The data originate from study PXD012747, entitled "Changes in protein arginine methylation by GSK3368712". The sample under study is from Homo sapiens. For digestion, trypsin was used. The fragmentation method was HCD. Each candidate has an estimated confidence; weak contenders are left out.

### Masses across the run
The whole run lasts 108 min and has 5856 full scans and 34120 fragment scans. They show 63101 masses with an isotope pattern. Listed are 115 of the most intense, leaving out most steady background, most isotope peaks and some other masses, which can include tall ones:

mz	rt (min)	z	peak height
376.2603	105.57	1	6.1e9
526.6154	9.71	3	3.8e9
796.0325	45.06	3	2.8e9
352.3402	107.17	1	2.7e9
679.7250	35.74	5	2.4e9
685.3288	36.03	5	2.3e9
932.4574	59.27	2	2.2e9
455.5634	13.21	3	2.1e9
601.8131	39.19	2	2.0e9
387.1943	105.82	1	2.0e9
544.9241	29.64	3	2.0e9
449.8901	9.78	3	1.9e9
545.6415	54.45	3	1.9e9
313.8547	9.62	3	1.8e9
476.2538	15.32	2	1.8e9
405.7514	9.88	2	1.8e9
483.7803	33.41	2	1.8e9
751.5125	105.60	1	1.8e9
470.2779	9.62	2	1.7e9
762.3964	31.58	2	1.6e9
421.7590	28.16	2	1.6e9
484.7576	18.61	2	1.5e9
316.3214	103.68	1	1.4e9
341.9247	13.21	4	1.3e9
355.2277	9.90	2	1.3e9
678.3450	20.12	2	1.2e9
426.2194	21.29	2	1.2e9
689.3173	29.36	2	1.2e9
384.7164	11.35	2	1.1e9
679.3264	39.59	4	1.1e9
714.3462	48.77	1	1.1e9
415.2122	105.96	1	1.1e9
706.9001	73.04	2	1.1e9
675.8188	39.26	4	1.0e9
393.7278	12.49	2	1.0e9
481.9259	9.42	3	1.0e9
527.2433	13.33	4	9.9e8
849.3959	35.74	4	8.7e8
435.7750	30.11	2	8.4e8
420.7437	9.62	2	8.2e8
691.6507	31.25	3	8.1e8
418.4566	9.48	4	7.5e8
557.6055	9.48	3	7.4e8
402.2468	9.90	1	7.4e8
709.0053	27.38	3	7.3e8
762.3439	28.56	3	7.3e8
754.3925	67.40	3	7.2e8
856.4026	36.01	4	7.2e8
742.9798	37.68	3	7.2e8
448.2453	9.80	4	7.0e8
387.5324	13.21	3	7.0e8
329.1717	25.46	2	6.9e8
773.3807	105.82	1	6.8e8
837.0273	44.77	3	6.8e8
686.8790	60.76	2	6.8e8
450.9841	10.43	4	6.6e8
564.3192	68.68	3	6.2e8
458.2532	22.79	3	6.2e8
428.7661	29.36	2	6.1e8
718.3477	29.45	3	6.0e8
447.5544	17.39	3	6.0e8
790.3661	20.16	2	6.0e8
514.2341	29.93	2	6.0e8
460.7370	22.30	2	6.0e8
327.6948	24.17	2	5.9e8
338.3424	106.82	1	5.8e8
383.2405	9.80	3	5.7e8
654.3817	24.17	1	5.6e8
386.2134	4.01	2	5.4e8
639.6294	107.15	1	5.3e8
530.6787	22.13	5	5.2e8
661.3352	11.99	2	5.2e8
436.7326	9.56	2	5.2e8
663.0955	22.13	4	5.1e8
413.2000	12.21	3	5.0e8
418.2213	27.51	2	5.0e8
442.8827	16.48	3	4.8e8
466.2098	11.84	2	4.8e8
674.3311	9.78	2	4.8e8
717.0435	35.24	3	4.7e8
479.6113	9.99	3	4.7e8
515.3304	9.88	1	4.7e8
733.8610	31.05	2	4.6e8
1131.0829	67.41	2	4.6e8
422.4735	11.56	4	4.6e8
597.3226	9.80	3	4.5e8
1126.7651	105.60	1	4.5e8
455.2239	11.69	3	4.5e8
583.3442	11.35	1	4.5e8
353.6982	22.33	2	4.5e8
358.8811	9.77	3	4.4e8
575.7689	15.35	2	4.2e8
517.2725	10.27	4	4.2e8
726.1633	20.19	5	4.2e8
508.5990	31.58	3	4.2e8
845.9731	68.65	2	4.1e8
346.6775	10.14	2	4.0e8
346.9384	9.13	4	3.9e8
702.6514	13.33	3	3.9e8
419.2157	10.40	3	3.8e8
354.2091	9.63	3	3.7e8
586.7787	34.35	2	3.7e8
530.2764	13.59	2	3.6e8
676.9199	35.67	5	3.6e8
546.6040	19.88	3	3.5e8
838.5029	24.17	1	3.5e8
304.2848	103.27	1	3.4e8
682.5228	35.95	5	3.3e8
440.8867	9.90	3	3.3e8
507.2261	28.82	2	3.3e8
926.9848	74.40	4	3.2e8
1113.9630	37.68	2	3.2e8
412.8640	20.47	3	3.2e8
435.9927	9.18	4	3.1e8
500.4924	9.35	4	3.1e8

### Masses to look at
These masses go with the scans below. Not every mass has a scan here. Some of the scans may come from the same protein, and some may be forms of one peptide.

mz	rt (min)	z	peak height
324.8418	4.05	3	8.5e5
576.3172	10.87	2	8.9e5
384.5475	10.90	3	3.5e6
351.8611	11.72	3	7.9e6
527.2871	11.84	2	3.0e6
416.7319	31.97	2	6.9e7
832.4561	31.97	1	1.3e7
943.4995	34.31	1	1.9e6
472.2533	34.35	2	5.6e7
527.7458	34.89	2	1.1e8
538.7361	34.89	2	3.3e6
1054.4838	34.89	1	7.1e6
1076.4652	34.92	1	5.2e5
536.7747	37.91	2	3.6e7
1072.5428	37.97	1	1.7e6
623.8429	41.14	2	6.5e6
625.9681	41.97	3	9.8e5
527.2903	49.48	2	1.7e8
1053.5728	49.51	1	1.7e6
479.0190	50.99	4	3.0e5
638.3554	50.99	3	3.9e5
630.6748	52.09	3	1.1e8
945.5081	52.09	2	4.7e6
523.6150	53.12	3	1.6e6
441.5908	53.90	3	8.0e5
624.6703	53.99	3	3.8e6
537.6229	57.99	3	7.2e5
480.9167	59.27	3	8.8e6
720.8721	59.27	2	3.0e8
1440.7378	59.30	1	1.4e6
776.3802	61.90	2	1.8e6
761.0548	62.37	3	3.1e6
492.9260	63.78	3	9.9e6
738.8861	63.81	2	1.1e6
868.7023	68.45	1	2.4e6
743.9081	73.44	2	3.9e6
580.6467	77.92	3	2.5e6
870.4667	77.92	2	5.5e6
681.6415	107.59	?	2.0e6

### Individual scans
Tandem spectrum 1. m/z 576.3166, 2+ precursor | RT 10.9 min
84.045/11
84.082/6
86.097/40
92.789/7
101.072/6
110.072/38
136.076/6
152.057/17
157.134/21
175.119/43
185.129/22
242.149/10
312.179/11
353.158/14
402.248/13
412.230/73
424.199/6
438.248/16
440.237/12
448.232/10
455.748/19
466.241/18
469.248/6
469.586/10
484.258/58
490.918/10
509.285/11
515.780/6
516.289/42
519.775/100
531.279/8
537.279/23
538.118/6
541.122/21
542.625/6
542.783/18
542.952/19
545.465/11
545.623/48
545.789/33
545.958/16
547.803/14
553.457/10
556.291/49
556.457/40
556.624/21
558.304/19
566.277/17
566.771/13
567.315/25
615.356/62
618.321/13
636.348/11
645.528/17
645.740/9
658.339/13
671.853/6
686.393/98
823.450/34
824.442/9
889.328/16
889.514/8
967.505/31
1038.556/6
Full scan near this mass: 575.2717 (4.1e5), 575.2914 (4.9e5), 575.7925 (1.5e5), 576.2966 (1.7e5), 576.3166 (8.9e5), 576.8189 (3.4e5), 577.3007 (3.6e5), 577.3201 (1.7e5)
Interpretation: IAGSHAVNGVAR 0.99
Peak labels: 175.119 y1 +R | 402.248 y4 +GVA | 516.289 y5 +N | 615.356 y6 +V | 686.393 y7 +A | 823.450 y8 +H | 412.230 y8 2+ | 455.748 y9 2+ +S | 967.505 y10 +G | 484.258 y10 2+ | 1038.556 y11 +A | 519.775 y11 2+ | 185.129 b2 +IA | 242.149 b3 +G | 466.241 b5 +SH | 537.279 b6 +A | 636.348 b7 +V | 448.232 b5-H2O | 157.134 a2 | 438.248 a5 | 509.285 a6 | 567.315 precursor-H2O 2+ | 353.158 int(AGSH) | 86.097 immonium L/I | 110.072 immonium H

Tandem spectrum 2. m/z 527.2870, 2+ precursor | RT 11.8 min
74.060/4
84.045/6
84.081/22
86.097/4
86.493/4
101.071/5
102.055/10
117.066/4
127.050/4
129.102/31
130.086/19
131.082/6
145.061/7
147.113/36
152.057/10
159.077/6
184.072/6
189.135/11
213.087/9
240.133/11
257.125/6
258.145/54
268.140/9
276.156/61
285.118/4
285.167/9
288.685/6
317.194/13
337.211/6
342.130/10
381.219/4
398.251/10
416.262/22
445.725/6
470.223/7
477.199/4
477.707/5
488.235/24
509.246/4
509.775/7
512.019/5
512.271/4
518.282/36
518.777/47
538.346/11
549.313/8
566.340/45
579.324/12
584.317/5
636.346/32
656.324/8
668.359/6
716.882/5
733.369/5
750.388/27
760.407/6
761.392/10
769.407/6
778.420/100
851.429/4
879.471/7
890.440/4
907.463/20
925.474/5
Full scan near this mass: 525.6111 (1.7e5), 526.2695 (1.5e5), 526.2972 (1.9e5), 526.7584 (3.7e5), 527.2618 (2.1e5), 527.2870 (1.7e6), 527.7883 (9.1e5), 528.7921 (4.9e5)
Interpretation: QRLPAPDEK 0.99
Peak labels: 147.113 y1 +K | 276.156 y2 +E | 488.235 y4 +PD | 656.324 y6 +PA | 769.407 y7 +L | 285.167 b2 +QR | 398.251 b3 +L | 566.340 b5 +PA | 778.420 b7 +PD | 907.463 b8 +E | 129.102 y1-H2O | 130.086 y1-NH3 | 258.145 y2-H2O | 470.223 y4-H2O | 268.140 b2-NH3 | 549.313 b5-NH3 | 760.407 b7-H2O | 761.392 b7-NH3 | 890.440 b8-NH3 | 445.725 b8-NH3 2+ | 101.071 a1 | 538.346 a5 | 879.471 a8 | 518.282 precursor-H2O 2+ | 518.777 precursor-NH3 2+ | 213.087 int(PD) | 342.130 int(PDE) | 84.045 immonium E-H2O | 84.081 immonium K-NH3 | 86.097 immonium L/I | 102.055 immonium E

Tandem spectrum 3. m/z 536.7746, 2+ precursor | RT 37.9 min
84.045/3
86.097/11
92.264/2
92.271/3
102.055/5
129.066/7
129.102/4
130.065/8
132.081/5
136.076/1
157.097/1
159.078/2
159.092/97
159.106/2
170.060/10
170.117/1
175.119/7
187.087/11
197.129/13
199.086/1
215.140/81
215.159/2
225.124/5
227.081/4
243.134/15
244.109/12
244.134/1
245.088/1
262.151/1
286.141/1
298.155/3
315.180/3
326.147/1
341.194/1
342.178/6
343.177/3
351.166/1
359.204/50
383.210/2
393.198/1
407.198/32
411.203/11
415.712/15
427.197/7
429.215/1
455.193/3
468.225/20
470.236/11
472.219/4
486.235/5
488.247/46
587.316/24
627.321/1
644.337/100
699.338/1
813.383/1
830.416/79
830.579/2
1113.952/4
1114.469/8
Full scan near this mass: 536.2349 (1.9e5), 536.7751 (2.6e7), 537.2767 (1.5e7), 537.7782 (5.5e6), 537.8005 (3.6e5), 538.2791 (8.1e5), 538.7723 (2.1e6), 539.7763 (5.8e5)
Interpretation: EIWGVEPSR 0.99
Peak labels: 175.119 y1 +R | 262.151 y2 +S | 359.204 y3 +P | 488.247 y4 +E | 587.316 y5 +V | 644.337 y6 +G | 830.416 y7 +W | 415.712 y7 2+ | 243.134 b2 +EI | 429.215 b3 +W | 486.235 b4 +G | 341.194 y3-H2O | 342.178 y3-NH3 | 470.236 y4-H2O | 813.383 y7-NH3 | 407.198 y7-NH3 2+ | 225.124 b2-H2O | 411.203 b3-H2O | 468.225 b4-H2O | 102.055 a1 | 215.140 a2 | 129.102 int(GV-CO) | 157.097 int(GV) | 244.109 int(WG) | 286.141 int(GVE) | 343.177 int(WGV) | 472.219 int(WGVE) | 84.045 immonium E-H2O | 86.097 immonium L/I | 159.092 immonium W

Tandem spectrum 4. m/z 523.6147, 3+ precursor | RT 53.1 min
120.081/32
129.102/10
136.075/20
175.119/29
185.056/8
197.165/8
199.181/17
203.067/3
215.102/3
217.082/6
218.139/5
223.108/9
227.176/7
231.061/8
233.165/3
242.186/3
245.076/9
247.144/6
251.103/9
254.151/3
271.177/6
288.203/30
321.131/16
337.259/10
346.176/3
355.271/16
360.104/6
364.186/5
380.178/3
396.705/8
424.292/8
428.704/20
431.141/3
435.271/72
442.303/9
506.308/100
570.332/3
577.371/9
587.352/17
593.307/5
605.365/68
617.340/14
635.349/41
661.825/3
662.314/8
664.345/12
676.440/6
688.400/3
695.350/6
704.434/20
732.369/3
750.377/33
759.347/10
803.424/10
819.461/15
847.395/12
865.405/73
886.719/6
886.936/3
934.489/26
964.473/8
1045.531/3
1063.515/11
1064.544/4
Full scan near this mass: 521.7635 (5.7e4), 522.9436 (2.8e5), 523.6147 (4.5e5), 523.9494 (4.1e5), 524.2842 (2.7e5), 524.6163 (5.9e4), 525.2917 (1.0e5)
Interpretation: KLLSYVDDEAFIR 0.99
Peak labels: 175.119 y1 +R | 288.203 y2 +I | 435.271 y3 +F | 218.139 y3 2+ | 506.308 y4 +A | 635.349 y5 +E | 750.377 y6 +D | 865.405 y7 +D | 964.473 y8 +V | 242.186 b2 +KL | 355.271 b3 +L | 442.303 b4 +S | 605.365 b5 +Y | 704.434 b6 +V | 819.461 b7 +D | 934.489 b8 +D | 271.177 y2-NH3 | 617.340 y5-H2O | 732.369 y6-H2O | 847.395 y7-H2O | 337.259 b3-H2O | 424.292 b4-H2O | 587.352 b5-H2O | 577.371 a5 | 676.440 a6 | 199.181 int(LL-CO) | 203.067 int(DD-CO) | 215.102 int(VD) | 217.082 int(DE-CO) | 223.108 int(SY-CO) | 227.176 int(LL) | 231.061 int(DD) | 245.076 int(DE) | 251.103 int(SY) | 346.176 int(LSY-H2O) | 360.104 int(DDE) | 364.186 int(LSY) | 431.141 int(DDEA) | 120.081 immonium F | 136.075 immonium Y

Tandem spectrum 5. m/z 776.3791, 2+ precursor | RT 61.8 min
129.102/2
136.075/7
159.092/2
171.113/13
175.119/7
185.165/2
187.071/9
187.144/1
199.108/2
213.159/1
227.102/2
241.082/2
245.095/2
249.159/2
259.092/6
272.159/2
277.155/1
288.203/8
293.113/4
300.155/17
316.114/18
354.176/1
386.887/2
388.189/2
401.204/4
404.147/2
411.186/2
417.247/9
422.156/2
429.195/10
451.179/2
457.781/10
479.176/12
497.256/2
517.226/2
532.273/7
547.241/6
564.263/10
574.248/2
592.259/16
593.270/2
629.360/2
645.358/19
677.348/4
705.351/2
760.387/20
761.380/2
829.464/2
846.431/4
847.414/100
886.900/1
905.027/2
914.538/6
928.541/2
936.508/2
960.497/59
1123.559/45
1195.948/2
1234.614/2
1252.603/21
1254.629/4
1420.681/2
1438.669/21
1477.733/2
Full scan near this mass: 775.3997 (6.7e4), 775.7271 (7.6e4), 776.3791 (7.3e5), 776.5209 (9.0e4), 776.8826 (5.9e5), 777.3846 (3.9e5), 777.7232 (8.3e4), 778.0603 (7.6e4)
Interpretation: IGEEYISDLDQ(deam)LR 0.99
Peak labels: 175.119 y1 +R | 288.203 y2 +L | 417.247 y3 +Q(deam) | 532.273 y4 +D | 645.358 y5 +L | 760.387 y6 +D | 847.414 y7 +S | 960.497 y8 +I | 1123.559 y9 +Y | 1252.603 y10 +E | 1438.669 y12 +GE | 171.113 b2 +IG | 300.155 b3 +E | 429.195 b4 +E | 592.259 b5 +Y | 705.351 b6 +I | 411.186 b4-H2O | 574.248 b5-H2O | 272.159 a3 | 401.204 a4 | 564.263 a5 | 677.348 a6 | 187.071 int(GE) | 241.082 int(EE-H2O) | 249.159 int(YI-CO) | 259.092 int(EE) | 277.155 int(YI) | 293.113 int(EY) | 316.114 int(GEE) | 404.147 int(EEY-H2O) | 422.156 int(EEY) | 479.176 int(GEEY) | 136.075 immonium Y

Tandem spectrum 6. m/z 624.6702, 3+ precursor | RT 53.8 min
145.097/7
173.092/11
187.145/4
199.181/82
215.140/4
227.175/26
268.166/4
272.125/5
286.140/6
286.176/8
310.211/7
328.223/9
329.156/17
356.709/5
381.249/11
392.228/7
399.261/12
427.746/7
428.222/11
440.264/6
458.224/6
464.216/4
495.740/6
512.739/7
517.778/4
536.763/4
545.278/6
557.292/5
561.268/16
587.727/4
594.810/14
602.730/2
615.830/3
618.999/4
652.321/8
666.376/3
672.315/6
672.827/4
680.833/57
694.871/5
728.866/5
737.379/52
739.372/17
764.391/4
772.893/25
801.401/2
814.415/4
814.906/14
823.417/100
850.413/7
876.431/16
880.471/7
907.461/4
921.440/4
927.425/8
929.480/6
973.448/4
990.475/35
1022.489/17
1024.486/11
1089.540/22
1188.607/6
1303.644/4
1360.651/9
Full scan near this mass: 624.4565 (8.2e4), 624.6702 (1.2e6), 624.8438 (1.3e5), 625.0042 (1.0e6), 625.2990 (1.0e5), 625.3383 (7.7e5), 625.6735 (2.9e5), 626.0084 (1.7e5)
Interpretation: LITAIGDVVNHDPVVGD(-h2o)R 0.85 / something else 0.15
Peak labels: 329.156 y3 +GD(-h2o)R | 428.222 y4 +V | 739.372 y7 +DPV | 876.431 y8 +H | 990.475 y9 +N | 495.740 y9 2+ | 1089.540 y10 +V | 545.278 y10 2+ | 1188.607 y11 +V | 594.810 y11 2+ | 1303.644 y12 +D | 652.321 y12 2+ | 1360.651 y13 +G | 680.833 y13 2+ | 737.379 y14 2+ +I | 772.893 y15 2+ +A | 823.417 y16 2+ +T | 227.175 b2 +LI | 328.223 b3 +T | 399.261 b4 +A | 973.448 y9-NH3 | 536.763 y10-NH3 2+ | 672.315 y13-NH3 2+ | 728.866 y14-NH3 2+ | 814.415 y16-H2O 2+ | 814.906 y16-NH3 2+ | 310.211 b3-H2O | 381.249 b4-H2O | 666.376 b7-H2O | 615.830 b12-H2O 2+ | 199.181 a2 | 618.999 precursor-NH3 3+ | 145.097 int(TA-CO) | 173.092 int(TA) | 187.145 int(IT-CO) | 215.140 int(IT) | 268.166 int(ITA-H2O) | 272.125 int(GDV) | 286.140 int(IGD) | 286.176 int(ITA)

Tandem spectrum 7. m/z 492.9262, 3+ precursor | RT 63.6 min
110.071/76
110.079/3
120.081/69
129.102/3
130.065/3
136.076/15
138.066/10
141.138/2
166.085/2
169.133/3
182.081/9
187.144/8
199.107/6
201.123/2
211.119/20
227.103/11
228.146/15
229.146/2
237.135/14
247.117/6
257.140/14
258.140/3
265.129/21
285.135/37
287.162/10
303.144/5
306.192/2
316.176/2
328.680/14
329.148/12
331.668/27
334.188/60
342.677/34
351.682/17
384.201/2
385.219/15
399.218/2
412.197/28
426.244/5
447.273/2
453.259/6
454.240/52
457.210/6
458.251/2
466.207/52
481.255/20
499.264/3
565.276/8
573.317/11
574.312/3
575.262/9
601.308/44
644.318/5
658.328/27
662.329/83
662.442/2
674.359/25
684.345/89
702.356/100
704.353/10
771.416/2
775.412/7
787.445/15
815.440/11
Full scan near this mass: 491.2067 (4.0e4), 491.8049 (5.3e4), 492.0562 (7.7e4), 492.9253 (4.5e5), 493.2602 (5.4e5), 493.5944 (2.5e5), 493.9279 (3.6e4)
Interpretation: ARPEFTLPVHFY 0.99
Peak labels: 182.081 y1 +Y | 329.148 y2 +F | 466.207 y3 +H | 565.276 y4 +V | 662.329 y5 +P | 331.668 y5 2+ | 775.412 y6 +L | 228.146 b2 +AR | 454.240 b4 +PE | 601.308 b5 +F | 702.356 b6 +T | 351.682 b6 2+ | 815.440 b7 +L | 211.119 b2-NH3 | 684.345 b6-H2O | 342.677 b6-H2O 2+ | 399.218 b7-H2O 2+ | 426.244 a4 | 573.317 a5 | 674.359 a6 | 787.445 a7 | 199.107 int(PE-CO) | 227.103 int(PE) | 237.135 int(VH) | 257.140 int(HF-CO) | 285.135 int(HF) | 334.188 int(PVH) | 384.201 int(VHF) | 447.273 int(LPVH) | 481.255 int(PVHF) | 110.071 immonium H | 120.081 immonium F | 136.076 immonium Y

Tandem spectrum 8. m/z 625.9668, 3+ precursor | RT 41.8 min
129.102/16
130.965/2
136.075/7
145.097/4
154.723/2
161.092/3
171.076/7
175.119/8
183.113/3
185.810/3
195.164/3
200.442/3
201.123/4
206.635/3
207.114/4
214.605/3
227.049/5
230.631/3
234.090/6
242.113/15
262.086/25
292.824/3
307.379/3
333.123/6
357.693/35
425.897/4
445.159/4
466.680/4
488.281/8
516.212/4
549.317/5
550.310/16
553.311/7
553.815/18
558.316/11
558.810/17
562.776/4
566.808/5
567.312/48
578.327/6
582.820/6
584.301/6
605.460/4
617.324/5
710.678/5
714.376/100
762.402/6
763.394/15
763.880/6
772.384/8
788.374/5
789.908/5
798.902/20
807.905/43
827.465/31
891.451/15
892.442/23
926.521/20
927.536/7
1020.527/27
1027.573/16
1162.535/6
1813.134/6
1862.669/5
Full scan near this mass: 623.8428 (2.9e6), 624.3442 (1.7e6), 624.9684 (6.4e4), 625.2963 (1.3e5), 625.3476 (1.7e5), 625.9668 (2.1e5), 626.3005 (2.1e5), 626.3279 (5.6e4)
Interpretation: TC(cam)AYTN(deam)HTVLPEALER 0.95
Peak labels: 175.119 y1 +R | 488.281 y4 +ALE | 617.324 y5 +E | 714.376 y6 +P | 357.693 y6 2+ | 827.465 y7 +L | 926.521 y8 +V | 1027.573 y9 +T | 582.820 y10 2+ +H | 772.384 y13 2+ +YTN(deam) | 807.905 y14 2+ +A | 262.086 b2 +TC(cam) | 333.123 b3 +A | 1162.535 b10 | 763.394 y13-H2O 2+ | 763.880 y13-NH3 2+ | 798.902 y14-H2O 2+ | 466.680 b8-H2O 2+ | 516.212 b9-H2O 2+ | 234.090 a2 | 183.113 int(TV-H2O) | 201.123 int(TV) | 136.075 immonium Y

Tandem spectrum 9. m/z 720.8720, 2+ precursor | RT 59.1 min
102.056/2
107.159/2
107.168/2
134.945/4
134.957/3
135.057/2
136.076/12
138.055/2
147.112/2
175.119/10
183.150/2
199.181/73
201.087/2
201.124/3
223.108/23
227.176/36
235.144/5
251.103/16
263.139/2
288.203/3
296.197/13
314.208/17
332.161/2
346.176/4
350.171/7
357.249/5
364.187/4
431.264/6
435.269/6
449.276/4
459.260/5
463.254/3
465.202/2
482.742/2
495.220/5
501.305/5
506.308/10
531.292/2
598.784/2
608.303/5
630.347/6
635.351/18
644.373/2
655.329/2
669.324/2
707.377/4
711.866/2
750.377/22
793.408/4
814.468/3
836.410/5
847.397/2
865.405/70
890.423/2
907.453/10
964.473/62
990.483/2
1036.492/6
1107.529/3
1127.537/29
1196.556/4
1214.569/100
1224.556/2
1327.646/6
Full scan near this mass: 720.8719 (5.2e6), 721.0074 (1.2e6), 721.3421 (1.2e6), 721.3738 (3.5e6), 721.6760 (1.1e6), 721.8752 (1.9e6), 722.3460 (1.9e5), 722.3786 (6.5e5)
Against scan 4, the neutral mass is about 128.09 Da lighter. The peaks in common include that scan's y1, y2, y3, y4, y5, y6, y7 and y8. Moved by the same mass: scan 4's b3 to 227.176 (b2 here), b4 to 314.208 (b3 here).
Interpretation: LLSYVDDEAFIR 0.99
Peak labels: 175.119 y1 +R | 288.203 y2 +I | 435.269 y3 +F | 506.308 y4 +A | 635.351 y5 +E | 750.377 y6 +D | 865.405 y7 +D | 964.473 y8 +V | 482.742 y8 2+ | 1127.537 y9 +Y | 1214.569 y10 +S | 1327.646 y11 +L | 227.176 b2 +LL | 314.208 b3 +S | 847.397 y7-H2O | 1196.556 y10-H2O | 598.784 y10-H2O 2+ | 655.329 y11-H2O 2+ | 296.197 b3-H2O | 459.260 b4-H2O | 199.181 a2 | 711.866 precursor-H2O 2+ | 201.087 int(EA) | 201.124 int(LS) | 223.108 int(SY-CO) | 235.144 int(YV-CO) | 251.103 int(SY) | 263.139 int(YV) | 332.161 int(SYV-H2O) | 346.176 int(LSY-H2O) | 350.171 int(SYV) | 364.187 int(LSY) | 463.254 int(LSYV) | 465.202 int(SYVD) | 102.056 immonium E | 136.076 immonium Y

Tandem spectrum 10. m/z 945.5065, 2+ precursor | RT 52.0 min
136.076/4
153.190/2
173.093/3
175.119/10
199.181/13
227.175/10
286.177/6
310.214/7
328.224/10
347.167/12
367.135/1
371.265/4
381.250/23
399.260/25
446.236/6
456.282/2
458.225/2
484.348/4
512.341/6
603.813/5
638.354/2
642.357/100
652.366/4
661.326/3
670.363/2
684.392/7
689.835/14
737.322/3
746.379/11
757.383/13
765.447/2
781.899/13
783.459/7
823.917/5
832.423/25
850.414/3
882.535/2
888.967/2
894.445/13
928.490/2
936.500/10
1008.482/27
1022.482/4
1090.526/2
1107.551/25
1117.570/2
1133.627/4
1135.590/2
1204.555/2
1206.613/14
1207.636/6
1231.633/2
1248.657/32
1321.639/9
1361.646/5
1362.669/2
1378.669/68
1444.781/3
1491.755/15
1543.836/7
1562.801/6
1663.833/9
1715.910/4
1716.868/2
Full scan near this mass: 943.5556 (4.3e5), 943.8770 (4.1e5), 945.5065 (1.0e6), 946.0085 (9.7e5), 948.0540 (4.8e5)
Against scan 6, the neutral mass is about 18.01 Da heavier. Recurring here: scan 6's b2, b3 and b4. Shifted by that mass: scan 6's y3 to 347.167, y4 to 446.236, y7 to 757.383, y8 to 894.445, y9 to 1008.482.
Interpretation: LITAIGDVVNHDPVVGDR 0.99
Peak labels: 175.119 y1 +R | 347.167 y3 +GD | 446.236 y4 +V | 642.357 y6 +PV | 757.383 y7 +D | 894.445 y8 +H | 1008.482 y9 +N | 1107.551 y10 +V | 1206.613 y11 +V | 603.813 y11 2+ | 1321.639 y12 +D | 661.326 y12 2+ | 1378.669 y13 +G | 689.835 y13 2+ | 1491.755 y14 +I | 746.379 y14 2+ | 1562.801 y15 +A | 781.899 y15 2+ | 1663.833 y16 +T | 832.423 y16 2+ | 888.967 y17 2+ +I | 227.175 b2 +LI | 328.224 b3 +T | 399.260 b4 +A | 512.341 b5 +I | 684.392 b7 +GD | 783.459 b8 +V | 882.535 b9 +V | 1133.627 b11 +NH | 1248.657 b12 +D | 1444.781 b14 +PV | 1543.836 b15 +V | 1715.910 b17 +GD | 1090.526 y10-NH3 | 1361.646 y13-NH3 | 823.917 y16-NH3 2+ | 310.214 b3-H2O | 381.250 b4-H2O | 765.447 b8-H2O | 1231.633 b12-NH3 | 199.181 a2 | 371.265 a4 | 484.348 a5 | 936.500 precursor-H2O 2+ | 173.093 int(TA) | 286.177 int(ITA) | 367.135 int(NHD)

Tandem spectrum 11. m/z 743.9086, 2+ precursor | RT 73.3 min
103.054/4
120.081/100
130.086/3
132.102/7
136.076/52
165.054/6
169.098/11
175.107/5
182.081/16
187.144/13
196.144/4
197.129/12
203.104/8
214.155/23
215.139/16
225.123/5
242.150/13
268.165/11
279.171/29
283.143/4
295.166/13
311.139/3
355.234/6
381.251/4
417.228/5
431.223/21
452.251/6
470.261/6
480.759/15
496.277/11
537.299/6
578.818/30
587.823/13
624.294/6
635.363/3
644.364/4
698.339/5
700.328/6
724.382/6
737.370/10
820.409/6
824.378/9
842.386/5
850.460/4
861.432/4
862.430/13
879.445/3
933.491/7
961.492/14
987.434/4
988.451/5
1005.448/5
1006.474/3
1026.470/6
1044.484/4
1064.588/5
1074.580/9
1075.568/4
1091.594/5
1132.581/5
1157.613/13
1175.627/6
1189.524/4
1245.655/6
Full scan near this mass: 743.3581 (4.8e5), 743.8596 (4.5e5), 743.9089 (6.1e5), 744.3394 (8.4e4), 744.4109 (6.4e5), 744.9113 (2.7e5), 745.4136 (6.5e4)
Interpretation: QLLNC(cam)LHVITLY 0.99
Peak labels: 182.081 y1 +Y | 295.166 y2 +L | 1132.581 y9 | 1245.655 y10 +L | 242.150 b2 +QL | 355.234 b3 +L | 879.445 b7 | 1091.594 b9 +VI | 225.123 b2-NH3 | 452.251 b4-NH3 | 724.382 b6-H2O | 861.432 b7-H2O | 862.430 b7-NH3 | 431.223 b7-H2O 2+ | 961.492 b8-NH3 | 480.759 b8-H2O 2+ | 1074.580 b9-NH3 | 537.299 b9-H2O 2+ | 1175.627 b10-NH3 | 587.823 b10-H2O 2+ | 644.364 b11-H2O 2+ | 214.155 a2 | 136.076 immonium Y

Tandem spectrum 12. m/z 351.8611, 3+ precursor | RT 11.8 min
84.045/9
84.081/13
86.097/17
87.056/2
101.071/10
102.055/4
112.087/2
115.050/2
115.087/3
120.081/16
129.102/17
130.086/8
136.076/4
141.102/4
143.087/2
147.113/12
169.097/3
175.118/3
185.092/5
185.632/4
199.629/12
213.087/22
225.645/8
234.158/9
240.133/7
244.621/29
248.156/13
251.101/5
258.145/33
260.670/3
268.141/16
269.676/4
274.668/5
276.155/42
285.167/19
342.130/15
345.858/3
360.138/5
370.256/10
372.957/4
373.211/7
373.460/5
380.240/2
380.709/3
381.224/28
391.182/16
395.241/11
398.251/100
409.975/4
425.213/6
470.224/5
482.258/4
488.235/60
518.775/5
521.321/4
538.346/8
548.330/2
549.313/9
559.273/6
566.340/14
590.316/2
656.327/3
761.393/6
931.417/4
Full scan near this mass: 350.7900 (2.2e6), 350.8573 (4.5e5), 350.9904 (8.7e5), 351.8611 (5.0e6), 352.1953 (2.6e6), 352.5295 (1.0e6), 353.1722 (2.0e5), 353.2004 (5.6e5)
The same neutral mass as scan 2, at another charge and at about the same time. The peaks in common include that scan's b2, b3, b5, y1, y2, y4 and y6.
Interpretation: QRLPAPDEK 0.99
Peak labels: 147.113 y1 +K | 276.155 y2 +E | 391.182 y3 +D | 488.235 y4 +P | 244.621 y4 2+ | 559.273 y5 +A | 656.327 y6 +P | 285.167 b2 +QR | 143.087 b2 2+ | 398.251 b3 +L | 199.629 b3 2+ | 248.156 b4 2+ +P | 566.340 b5 +A | 129.102 y1-H2O | 130.086 y1-NH3 | 258.145 y2-H2O | 470.224 y4-H2O | 268.141 b2-NH3 | 380.240 b3-H2O | 381.224 b3-NH3 | 548.330 b5-H2O | 549.313 b5-NH3 | 274.668 b5-H2O 2+ | 761.393 b7-NH3 | 380.709 b7-H2O 2+ | 101.071 a1 | 370.256 a3 | 538.346 a5 | 345.858 precursor-H2O 3+ | 141.102 int(PA-CO) | 169.097 int(PA) | 185.092 int(PD-CO) | 213.087 int(PD) | 342.130 int(PDE) | 84.045 immonium E-H2O | 84.081 immonium K-NH3 | 86.097 immonium L/I | 102.055 immonium E | 112.087 immonium R-NH3

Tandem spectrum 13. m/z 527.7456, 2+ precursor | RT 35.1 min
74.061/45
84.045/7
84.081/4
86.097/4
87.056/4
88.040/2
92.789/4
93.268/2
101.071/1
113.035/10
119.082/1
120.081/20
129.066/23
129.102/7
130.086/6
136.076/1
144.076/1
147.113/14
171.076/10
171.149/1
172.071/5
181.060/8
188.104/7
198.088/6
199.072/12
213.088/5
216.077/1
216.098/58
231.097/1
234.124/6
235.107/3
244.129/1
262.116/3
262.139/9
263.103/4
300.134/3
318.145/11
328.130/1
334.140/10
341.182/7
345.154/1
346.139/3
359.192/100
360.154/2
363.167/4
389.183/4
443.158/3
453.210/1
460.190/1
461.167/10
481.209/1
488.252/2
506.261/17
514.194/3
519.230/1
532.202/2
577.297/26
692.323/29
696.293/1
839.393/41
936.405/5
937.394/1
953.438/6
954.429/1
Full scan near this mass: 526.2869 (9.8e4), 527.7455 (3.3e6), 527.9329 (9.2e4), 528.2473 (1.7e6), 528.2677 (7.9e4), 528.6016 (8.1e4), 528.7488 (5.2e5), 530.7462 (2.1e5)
Interpretation: TNFDAFPDK 0.99
Peak labels: 147.113 y1 +K | 262.139 y2 +D | 359.192 y3 +P | 506.261 y4 +F | 577.297 y5 +A | 692.323 y6 +D | 839.393 y7 +F | 953.438 y8 +N | 216.098 b2 +TN | 363.167 b3 +F | 696.293 b6 +DAF | 129.102 y1-H2O | 130.086 y1-NH3 | 244.129 y2-H2O | 341.182 y3-H2O | 488.252 y4-H2O | 936.405 y8-NH3 | 198.088 b2-H2O | 199.072 b2-NH3 | 345.154 b3-H2O | 346.139 b3-NH3 | 461.167 b4-NH3 | 532.202 b5-NH3 | 74.061 a1 | 188.104 a2 | 519.230 precursor-NH3 2+ | 213.088 int(PD) | 234.124 int(NF-CO) | 235.107 int(FD-CO) | 262.116 int(NF) | 263.103 int(FD) | 334.140 int(FDA) | 360.154 int(FPD) | 481.209 int(FDAF) | 84.081 immonium K-NH3 | 87.056 immonium N | 88.040 immonium D | 120.081 immonium F

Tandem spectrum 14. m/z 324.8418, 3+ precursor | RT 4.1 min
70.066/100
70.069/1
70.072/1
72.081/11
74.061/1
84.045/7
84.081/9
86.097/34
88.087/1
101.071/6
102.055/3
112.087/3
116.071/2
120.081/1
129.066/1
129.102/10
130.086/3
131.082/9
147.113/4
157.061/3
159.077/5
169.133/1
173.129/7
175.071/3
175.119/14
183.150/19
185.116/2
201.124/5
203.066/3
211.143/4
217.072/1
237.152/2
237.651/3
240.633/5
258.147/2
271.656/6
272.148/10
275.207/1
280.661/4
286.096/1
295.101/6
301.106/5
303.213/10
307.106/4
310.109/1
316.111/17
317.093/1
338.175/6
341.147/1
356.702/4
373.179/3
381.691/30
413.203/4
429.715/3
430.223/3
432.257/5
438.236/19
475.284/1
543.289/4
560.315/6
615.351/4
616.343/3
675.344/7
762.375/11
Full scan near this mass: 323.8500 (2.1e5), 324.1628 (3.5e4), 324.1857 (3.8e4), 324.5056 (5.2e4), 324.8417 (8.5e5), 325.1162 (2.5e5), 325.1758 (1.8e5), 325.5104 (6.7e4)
Interpretation: PLSDQEKR 0.99
Peak labels: 175.119 y1 +R | 303.213 y2 +K | 432.257 y3 +E | 560.315 y4 +Q | 280.661 y4 2+ | 675.344 y5 +D | 338.175 y5 2+ | 762.375 y6 +S | 381.691 y6 2+ | 438.236 y7 2+ +L | 211.143 b2 +PL | 413.203 b4 +SD | 543.289 y4-NH3 | 271.656 y4-H2O 2+ | 272.148 y4-NH3 2+ | 373.179 y6-NH3 2+ | 429.715 y7-NH3 2+ | 183.150 a2 | 173.129 int(LS-CO) | 175.071 int(SD-CO) | 201.124 int(LS) | 203.066 int(SD) | 258.147 int(EK) | 70.066 immonium P | 84.045 immonium E-H2O | 84.081 immonium K-NH3 | 86.097 immonium L/I | 101.071 immonium Q | 102.055 immonium E | 112.087 immonium R-NH3

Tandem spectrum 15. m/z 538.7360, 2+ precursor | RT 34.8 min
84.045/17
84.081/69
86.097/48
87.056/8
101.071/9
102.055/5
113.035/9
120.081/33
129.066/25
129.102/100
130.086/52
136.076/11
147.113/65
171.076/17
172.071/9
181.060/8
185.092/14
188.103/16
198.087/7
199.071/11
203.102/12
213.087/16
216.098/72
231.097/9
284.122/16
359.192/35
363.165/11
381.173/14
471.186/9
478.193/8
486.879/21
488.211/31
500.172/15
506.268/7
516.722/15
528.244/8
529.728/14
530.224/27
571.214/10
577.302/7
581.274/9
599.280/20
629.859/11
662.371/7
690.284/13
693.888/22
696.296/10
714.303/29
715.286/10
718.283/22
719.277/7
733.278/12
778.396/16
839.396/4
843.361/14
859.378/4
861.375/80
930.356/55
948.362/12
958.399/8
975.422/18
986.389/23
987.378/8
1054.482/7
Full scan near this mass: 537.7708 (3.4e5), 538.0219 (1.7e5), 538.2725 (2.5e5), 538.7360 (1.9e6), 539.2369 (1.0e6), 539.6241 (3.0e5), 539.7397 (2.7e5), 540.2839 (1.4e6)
Against scan 13, the neutral mass is about 21.98 Da heavier. Shared peaks include scan 13's b2, b3, y1, y3, y4 and y5. Shifted by that mass: scan 13's b6 to 718.283, y6 to 714.303, y7 to 861.375, y8 to 975.422.
Interpretation: TNFDAFPDK with a sodium ion in place of a proton (+21.982 Da) (unlocalised) 0.90
Peak labels: 147.113 y1 +K | 359.192 y3 +PD | 506.268 y4 +F | 577.302 y5 +A | 714.303 y6 +D(na) | 861.375 y7 +F | 975.422 y8 +N | 488.211 y8 2+ | 216.098 b2 +TN | 363.165 b3 +F | 500.172 b4 +D(na) | 571.214 b5 +A | 718.283 b6 +F | 930.356 b8 +PD | 129.102 y1-H2O | 130.086 y1-NH3 | 696.296 y6-H2O | 843.361 y7-H2O | 958.399 y8-NH3 | 198.087 b2-H2O | 199.071 b2-NH3 | 188.103 a2 | 690.284 a6 | 529.728 precursor-H2O 2+ | 530.224 precursor-NH3 2+ | 185.092 int(PD-CO) | 213.087 int(PD) | 84.081 immonium K-NH3 | 87.056 immonium N | 120.081 immonium F

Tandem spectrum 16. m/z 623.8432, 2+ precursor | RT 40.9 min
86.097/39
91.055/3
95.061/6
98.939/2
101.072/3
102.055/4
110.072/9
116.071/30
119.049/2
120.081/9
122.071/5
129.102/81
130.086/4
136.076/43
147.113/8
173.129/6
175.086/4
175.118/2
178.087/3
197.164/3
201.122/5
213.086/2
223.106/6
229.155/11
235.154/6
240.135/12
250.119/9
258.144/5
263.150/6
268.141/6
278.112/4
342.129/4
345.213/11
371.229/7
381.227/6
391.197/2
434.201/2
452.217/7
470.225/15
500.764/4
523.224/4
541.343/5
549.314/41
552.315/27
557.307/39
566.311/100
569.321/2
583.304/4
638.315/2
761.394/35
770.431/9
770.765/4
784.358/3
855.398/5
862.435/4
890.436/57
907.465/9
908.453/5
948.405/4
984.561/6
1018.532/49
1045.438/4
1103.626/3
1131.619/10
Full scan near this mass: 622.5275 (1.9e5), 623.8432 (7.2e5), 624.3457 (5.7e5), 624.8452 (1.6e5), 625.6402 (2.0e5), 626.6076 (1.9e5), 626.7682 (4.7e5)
Interpretation: (pyro)-QRLPAPDEKIP 0.99
Peak labels: 116.071 y1 +P | 229.155 y2 +I | 268.141 b2 +(pyro)-QR | 381.227 b3 +L | 549.314 b5 +PA | 761.394 b7 +PD | 890.436 b8 +E | 1018.532 b9 +K | 1131.619 b10 +I | 566.311 b10 2+ | 583.304 y5-H2O | 500.764 b9-H2O 2+ | 557.307 b10-H2O 2+ | 1103.626 a10 | 213.086 int(PD) | 240.135 int(EK-H2O) | 258.144 int(EK) | 342.129 int(PDE) | 371.229 int(EKI) | 470.225 int(PDEK) | 638.315 int(PAPDEK) | 86.097 immonium L/I | 101.072 immonium Q | 102.055 immonium E

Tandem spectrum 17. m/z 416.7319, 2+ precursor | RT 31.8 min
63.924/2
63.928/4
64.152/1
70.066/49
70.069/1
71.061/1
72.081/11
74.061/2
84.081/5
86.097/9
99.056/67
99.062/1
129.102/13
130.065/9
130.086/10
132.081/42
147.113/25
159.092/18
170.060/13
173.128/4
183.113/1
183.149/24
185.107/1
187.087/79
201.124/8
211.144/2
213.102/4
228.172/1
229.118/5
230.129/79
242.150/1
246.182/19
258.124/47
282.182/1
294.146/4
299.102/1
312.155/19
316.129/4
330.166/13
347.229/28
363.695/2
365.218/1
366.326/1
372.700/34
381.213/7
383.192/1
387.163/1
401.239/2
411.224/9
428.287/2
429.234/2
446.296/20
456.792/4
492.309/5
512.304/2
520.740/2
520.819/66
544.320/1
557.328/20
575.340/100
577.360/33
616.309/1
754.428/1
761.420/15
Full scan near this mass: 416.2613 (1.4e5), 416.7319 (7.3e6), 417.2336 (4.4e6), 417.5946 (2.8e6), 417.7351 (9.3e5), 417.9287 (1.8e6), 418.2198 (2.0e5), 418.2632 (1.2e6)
Interpretation: AWEVTVK 0.99
Peak labels: 147.113 y1 +K | 246.182 y2 +V | 347.229 y3 +T | 446.296 y4 +V | 575.340 y5 +E | 761.420 y6 +W | 381.213 y6 2+ | 258.124 b2 +AW | 387.163 b3 +E | 129.102 y1-H2O | 130.086 y1-NH3 | 228.172 y2-H2O | 428.287 y4-H2O | 557.328 y5-H2O | 372.700 y6-NH3 2+ | 230.129 a2 | 173.128 int(VT-CO) | 183.113 int(VT-H2O) | 201.124 int(VT) | 229.118 int(EV) | 312.155 int(EVT-H2O) | 316.129 int(WE) | 330.166 int(EVT) | 429.234 int(EVTV) | 72.081 immonium V | 74.061 immonium T | 84.081 immonium K-NH3 | 159.092 immonium W

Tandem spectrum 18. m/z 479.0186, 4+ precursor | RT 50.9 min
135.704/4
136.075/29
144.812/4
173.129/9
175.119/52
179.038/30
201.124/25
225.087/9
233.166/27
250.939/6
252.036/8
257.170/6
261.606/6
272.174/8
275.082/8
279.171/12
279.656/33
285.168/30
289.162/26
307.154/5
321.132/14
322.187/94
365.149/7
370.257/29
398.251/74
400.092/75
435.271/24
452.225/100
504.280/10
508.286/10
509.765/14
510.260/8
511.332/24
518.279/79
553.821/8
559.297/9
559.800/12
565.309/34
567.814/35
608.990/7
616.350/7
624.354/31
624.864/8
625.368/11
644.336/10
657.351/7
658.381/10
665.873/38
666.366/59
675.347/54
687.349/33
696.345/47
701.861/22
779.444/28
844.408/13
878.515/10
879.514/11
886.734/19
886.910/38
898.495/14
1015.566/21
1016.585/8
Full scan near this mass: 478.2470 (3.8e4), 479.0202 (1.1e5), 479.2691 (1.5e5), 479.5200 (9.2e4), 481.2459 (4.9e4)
Interpretation: RQLLNC(cam)LHVITLYNR 0.99
Peak labels: 175.119 y1 +R | 289.162 y2 +N | 452.225 y3 +Y | 565.309 y4 +L | 666.366 y5 +T | 779.444 y6 +I | 878.515 y7 +V | 1015.566 y8 +H | 508.286 y8 2+ | 701.861 y11 2+ +NC(cam)L | 285.168 b2 +RQ | 398.251 b3 +L | 511.332 b4 +L | 625.368 b5 +N | 898.495 b7 +C(cam)L | 518.279 b8 2+ +H | 567.814 b9 2+ +V | 624.354 b10 2+ +I | 509.765 b8-NH3 2+ | 559.297 b9-NH3 2+ | 665.873 b11-H2O 2+ | 257.170 a2 | 370.257 a3 | 275.082 int(NC(cam)) | 136.075 immonium Y | 559.800 b9-NH3 2+ isotope | 879.514 y7 isotope

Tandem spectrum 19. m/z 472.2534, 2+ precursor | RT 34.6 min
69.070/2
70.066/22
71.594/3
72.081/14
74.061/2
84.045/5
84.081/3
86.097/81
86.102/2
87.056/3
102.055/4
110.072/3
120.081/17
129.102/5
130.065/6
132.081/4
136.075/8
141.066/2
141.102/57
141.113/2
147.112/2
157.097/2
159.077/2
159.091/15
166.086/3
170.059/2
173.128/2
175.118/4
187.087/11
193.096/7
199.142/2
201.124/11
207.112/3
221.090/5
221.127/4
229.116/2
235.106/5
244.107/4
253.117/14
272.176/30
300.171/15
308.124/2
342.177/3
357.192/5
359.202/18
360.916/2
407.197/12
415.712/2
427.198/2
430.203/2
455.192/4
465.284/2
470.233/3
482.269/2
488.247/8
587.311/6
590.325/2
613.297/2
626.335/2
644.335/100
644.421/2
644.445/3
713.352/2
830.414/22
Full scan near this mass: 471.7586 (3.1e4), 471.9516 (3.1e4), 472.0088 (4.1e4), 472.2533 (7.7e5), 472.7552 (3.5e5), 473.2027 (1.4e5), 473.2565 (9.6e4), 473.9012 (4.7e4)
Against scan 3, the neutral mass is about 129.04 Da lighter. The peaks in common include scan 3's y1, y3, y4, y5, y6, y7 and y7 2+. Shifted by that mass: scan 3's b3 to 300.171 (b2 here), b4 to 357.192 (b3 here).
Interpretation: IWGVEPSR 0.99
Peak labels: 175.118 y1 +R | 359.202 y3 +PS | 488.247 y4 +E | 587.311 y5 +V | 644.335 y6 +G | 830.414 y7 +W | 415.712 y7 2+ | 300.171 b2 +IW | 357.192 b3 +G | 342.177 y3-NH3 | 470.233 y4-H2O | 407.197 y7-NH3 2+ | 272.176 a2 | 129.102 int(GV-CO) | 157.097 int(GV) | 201.124 int(VE-CO) | 229.116 int(VE) | 244.107 int(WG) | 70.066 immonium P | 72.081 immonium V | 84.045 immonium E-H2O | 86.097 immonium L/I | 102.055 immonium E | 159.091 immonium W

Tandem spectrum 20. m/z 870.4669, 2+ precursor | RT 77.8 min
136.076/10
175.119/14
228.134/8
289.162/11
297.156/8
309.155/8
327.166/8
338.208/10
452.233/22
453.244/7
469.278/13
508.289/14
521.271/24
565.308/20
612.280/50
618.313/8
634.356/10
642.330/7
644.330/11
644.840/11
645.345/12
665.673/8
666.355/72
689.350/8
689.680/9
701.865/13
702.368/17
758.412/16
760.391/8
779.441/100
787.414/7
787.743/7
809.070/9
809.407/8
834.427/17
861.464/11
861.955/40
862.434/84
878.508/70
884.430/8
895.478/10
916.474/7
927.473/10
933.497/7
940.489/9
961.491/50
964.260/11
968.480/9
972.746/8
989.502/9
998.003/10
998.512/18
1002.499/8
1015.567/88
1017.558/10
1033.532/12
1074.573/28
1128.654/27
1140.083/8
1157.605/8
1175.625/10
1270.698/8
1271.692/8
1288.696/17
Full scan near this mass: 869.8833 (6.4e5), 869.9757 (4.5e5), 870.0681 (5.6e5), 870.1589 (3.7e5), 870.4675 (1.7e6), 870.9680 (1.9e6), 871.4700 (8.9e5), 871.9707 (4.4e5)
Against scan 18, this peptide measures about 173.13 Da lighter. Recurring here: scan 18's y2, y4, y5, y6, y7, y8, y8 2+ and y11 2+. Shifted by that mass: that scan's b4 to 338.208 (b3 here).
Interpretation: (pyro)-QLLNC(cam)LHVITLYNR 0.99
Peak labels: 175.119 y1 +R | 289.162 y2 +N | 565.308 y4 +LY | 666.355 y5 +T | 779.441 y6 +I | 878.508 y7 +V | 1015.567 y8 +H | 508.289 y8 2+ | 1128.654 y9 +L | 644.840 y10 2+ +C(cam) | 701.865 y11 2+ +N | 758.412 y12 2+ +L | 338.208 b3 +(pyro)-QLL | 612.280 b5 +NC(cam) | 862.434 b7 +LH | 961.491 b8 +V | 1074.573 b9 +I | 1175.625 b10 +T | 1288.696 b11 +L | 1157.605 b10-H2O | 1270.698 b11-H2O | 1271.692 b11-NH3 | 834.427 a7 | 933.497 a8 | 861.464 precursor-H2O 2+ | 861.955 precursor-NH3 2+ | 228.134 int(LN) | 136.076 immonium Y | 645.345 y10 2+ isotope | 702.368 y11 2+ isotope

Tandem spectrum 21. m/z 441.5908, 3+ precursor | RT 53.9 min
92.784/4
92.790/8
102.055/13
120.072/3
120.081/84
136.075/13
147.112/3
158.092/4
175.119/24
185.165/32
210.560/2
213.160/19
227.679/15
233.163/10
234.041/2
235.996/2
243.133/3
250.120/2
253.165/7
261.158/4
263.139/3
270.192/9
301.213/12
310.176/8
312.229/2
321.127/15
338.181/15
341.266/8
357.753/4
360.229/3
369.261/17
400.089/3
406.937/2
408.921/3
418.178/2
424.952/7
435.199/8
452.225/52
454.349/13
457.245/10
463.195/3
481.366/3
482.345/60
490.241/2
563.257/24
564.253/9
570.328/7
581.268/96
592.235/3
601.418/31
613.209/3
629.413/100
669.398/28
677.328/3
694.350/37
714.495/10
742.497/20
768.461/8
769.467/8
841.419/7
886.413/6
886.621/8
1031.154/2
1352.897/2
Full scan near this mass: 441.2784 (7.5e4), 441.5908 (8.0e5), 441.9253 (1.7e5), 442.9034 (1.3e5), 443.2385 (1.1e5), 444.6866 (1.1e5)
Interpretation: LRVIFLENYR 0.99
Peak labels: 175.119 y1 +R | 338.181 y2 +Y | 452.225 y3 +N | 581.268 y4 +E | 694.350 y5 +L | 841.419 y6 +F | 270.192 b2 +LR | 369.261 b3 +V | 482.345 b4 +I | 629.413 b5 +F | 742.497 b6 +L | 158.092 y1-NH3 | 435.199 y3-NH3 | 563.257 y4-H2O | 677.328 y5-NH3 | 253.165 b2-NH3 | 233.163 b4-NH3 2+ | 341.266 a3 | 454.349 a4 | 601.418 a5 | 243.133 int(LE) | 261.158 int(IF) | 360.229 int(VIF) | 102.055 immonium E | 120.081 immonium F | 136.075 immonium Y
Looks chimeric with: IVVLFYK (2+), giving 147.112 y1 | 213.160 b2 | 310.176 y2 | 312.229 b3 | 457.245 y3 | 570.328 y4 | 669.398 y5 | 768.461 y6

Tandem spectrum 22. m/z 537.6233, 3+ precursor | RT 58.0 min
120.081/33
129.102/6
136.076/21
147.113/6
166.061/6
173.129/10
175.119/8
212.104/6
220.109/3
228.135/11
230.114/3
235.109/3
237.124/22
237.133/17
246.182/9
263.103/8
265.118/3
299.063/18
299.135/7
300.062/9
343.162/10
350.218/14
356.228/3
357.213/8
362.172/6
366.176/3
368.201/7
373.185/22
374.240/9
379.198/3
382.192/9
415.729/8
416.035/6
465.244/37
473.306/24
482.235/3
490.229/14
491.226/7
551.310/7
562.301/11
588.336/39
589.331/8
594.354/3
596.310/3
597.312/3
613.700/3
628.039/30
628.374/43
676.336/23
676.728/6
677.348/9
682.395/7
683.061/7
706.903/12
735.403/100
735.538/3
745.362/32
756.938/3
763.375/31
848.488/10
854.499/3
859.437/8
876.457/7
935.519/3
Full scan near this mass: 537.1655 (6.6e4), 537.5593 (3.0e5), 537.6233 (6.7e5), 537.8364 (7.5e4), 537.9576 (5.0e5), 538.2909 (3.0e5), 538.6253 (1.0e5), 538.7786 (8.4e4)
Interpretation: VHIN(deam)PNSLFDVQVK 0.99
Peak labels: 147.113 y1 +K | 246.182 y2 +V | 374.240 y3 +Q | 473.306 y4 +V | 588.336 y5 +D | 735.403 y6 +F | 368.201 y6 2+ | 848.488 y7 +L | 935.519 y8 +S | 237.133 b2 +VH | 350.218 b3 +I | 465.244 b4 +N(deam) | 562.301 b5 +P | 676.336 b6 +N | 763.375 b7 +S | 382.192 b7 2+ | 876.457 b8 +L | 129.102 y1-H2O | 356.228 y3-H2O | 357.213 y3-NH3 | 745.362 b7-H2O | 373.185 b7-H2O 2+ | 859.437 b8-NH3 | 212.104 int(PN) | 228.135 int(VQ) | 235.109 int(FD-CO) | 263.103 int(FD) | 299.135 int(PNS) | 343.162 int(DVQ) | 362.172 int(FDV) | 366.176 int(HIN(deam)) | 490.229 int(FDVQ) | 120.081 immonium F

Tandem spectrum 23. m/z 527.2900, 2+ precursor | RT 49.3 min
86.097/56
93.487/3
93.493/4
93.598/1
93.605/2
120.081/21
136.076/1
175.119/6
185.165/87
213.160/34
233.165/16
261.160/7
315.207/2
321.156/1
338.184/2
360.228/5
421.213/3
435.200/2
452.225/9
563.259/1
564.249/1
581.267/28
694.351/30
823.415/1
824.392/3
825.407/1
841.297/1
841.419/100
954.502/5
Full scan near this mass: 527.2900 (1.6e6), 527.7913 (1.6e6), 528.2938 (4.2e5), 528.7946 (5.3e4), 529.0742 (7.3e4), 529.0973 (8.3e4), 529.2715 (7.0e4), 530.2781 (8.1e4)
Compared with scan 21, the neutral mass is about 269.19 Da lighter. Shared peaks include that scan's y1, y2, y3, y4, y5 and y6. Shifted by that mass: scan 21's b4 to 213.160 (b2 here), b5 to 360.228 (b3 here).
Interpretation: VIFLENYR 0.99
Peak labels: 175.119 y1 +R | 338.184 y2 +Y | 452.225 y3 +N | 581.267 y4 +E | 694.351 y5 +L | 841.419 y6 +F | 421.213 y6 2+ | 954.502 y7 +I | 213.160 b2 +VI | 360.228 b3 +F | 321.156 y2-NH3 | 435.200 y3-NH3 | 563.259 y4-H2O | 823.415 y6-H2O | 824.392 y6-NH3 | 185.165 a2 | 233.165 int(IF-CO) | 261.160 int(IF) | 86.097 immonium L/I | 120.081 immonium F | 136.076 immonium Y

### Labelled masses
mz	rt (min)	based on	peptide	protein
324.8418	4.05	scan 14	PLSDQEKR	PYGM of Oryctolagus cuniculus, a contaminant
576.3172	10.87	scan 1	IAGSHAVNGVAR	PYGM of Oryctolagus cuniculus, a contaminant
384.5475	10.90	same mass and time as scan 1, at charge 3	IAGSHAVNGVAR	PYGM of Oryctolagus cuniculus, a contaminant
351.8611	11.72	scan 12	QRLPAPDEK	PYGM of Oryctolagus cuniculus, a contaminant
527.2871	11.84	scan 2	QRLPAPDEK	PYGM of Oryctolagus cuniculus, a contaminant
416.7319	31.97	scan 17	AWEVTVK	PYGM of Oryctolagus cuniculus, a contaminant
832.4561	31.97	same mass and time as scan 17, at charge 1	AWEVTVK	PYGM of Oryctolagus cuniculus, a contaminant
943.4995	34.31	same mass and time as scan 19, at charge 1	IWGVEPSR	PYGM of Oryctolagus cuniculus, a contaminant
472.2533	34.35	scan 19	IWGVEPSR	PYGM of Oryctolagus cuniculus, a contaminant
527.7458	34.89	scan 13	TNFDAFPDK	PYGM of Oryctolagus cuniculus, a contaminant
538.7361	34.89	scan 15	TNFDAFPDK with a sodium ion in place of a proton (+21.982 Da) (unlocalised)	PYGM of Oryctolagus cuniculus, a contaminant
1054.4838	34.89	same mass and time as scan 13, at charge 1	TNFDAFPDK	PYGM of Oryctolagus cuniculus, a contaminant
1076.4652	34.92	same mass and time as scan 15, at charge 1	TNFDAFPDK with a sodium ion in place of a proton (+21.982 Da) (unlocalised)	PYGM of Oryctolagus cuniculus, a contaminant
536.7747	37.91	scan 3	EIWGVEPSR	PYGM of Oryctolagus cuniculus, a contaminant
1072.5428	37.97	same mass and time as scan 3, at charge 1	EIWGVEPSR	PYGM of Oryctolagus cuniculus, a contaminant
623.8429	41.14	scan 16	(pyro)-QRLPAPDEKIP	PYGM of Oryctolagus cuniculus, a contaminant
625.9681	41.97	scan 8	TC(cam)AYTN(deam)HTVLPEALER	PYGM of Oryctolagus cuniculus (or a close relative), a contaminant
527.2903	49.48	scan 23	VIFLENYR	PYGM of Oryctolagus cuniculus (or a close relative), a contaminant
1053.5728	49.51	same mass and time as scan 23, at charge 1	VIFLENYR	PYGM of Oryctolagus cuniculus (or a close relative), a contaminant
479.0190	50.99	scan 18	RQLLNC(cam)LHVITLYNR	PYGM of Oryctolagus cuniculus, a contaminant
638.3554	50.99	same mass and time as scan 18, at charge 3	RQLLNC(cam)LHVITLYNR	PYGM of Oryctolagus cuniculus, a contaminant
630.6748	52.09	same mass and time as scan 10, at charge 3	LITAIGDVVNHDPVVGDR	PYGM of Oryctolagus cuniculus, a contaminant
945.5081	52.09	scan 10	LITAIGDVVNHDPVVGDR	PYGM of Oryctolagus cuniculus, a contaminant
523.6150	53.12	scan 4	KLLSYVDDEAFIR	PYGM of Oryctolagus cuniculus, a contaminant
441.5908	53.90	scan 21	LRVIFLENYR	PYGM of Oryctolagus cuniculus, a contaminant
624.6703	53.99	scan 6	LITAIGDVVNHDPVVGD(-h2o)R	PYGM of Oryctolagus cuniculus, a contaminant
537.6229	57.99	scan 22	VHIN(deam)PNSLFDVQVK	PYGM of Oryctolagus cuniculus, a contaminant
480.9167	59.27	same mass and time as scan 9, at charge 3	LLSYVDDEAFIR	PYGM of Oryctolagus cuniculus, a contaminant
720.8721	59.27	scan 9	LLSYVDDEAFIR	PYGM of Oryctolagus cuniculus, a contaminant
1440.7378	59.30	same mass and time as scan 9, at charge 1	LLSYVDDEAFIR	PYGM of Oryctolagus cuniculus, a contaminant
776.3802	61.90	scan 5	IGEEYISDLDQ(deam)LR	PYGM of Oryctolagus cuniculus, a contaminant
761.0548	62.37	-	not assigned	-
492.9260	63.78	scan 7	ARPEFTLPVHFY	PYGM of Oryctolagus cuniculus, a contaminant
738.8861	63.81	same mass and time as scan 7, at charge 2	ARPEFTLPVHFY	PYGM of Oryctolagus cuniculus, a contaminant
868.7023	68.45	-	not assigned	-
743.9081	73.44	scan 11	QLLNC(cam)LHVITLY	PYGM of Oryctolagus cuniculus, a contaminant
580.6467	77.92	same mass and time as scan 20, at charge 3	(pyro)-QLLNC(cam)LHVITLYNR	PYGM of Oryctolagus cuniculus, a contaminant
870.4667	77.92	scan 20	(pyro)-QLLNC(cam)LHVITLYNR	PYGM of Oryctolagus cuniculus, a contaminant
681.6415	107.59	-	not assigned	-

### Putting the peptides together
- Scans 1, 2, 3, 4, 5, 6, 7, 8, 9, 10, 11, 12, 13, 14, 15, 16, 17, 18, 19, 20, 21, 22 and 23: 20 peptides of Glycogen phosphorylase, muscle form (PYGM, P00489, Oryctolagus cuniculus), a common contaminant. These scans cover residues 4-11, 193-204, 325-333, 365-387, 447-458, 508-533, 556-569, 576-590, 623-650 and 824-843 of its 843 residues. 2 of the peptides could also come from a close relative.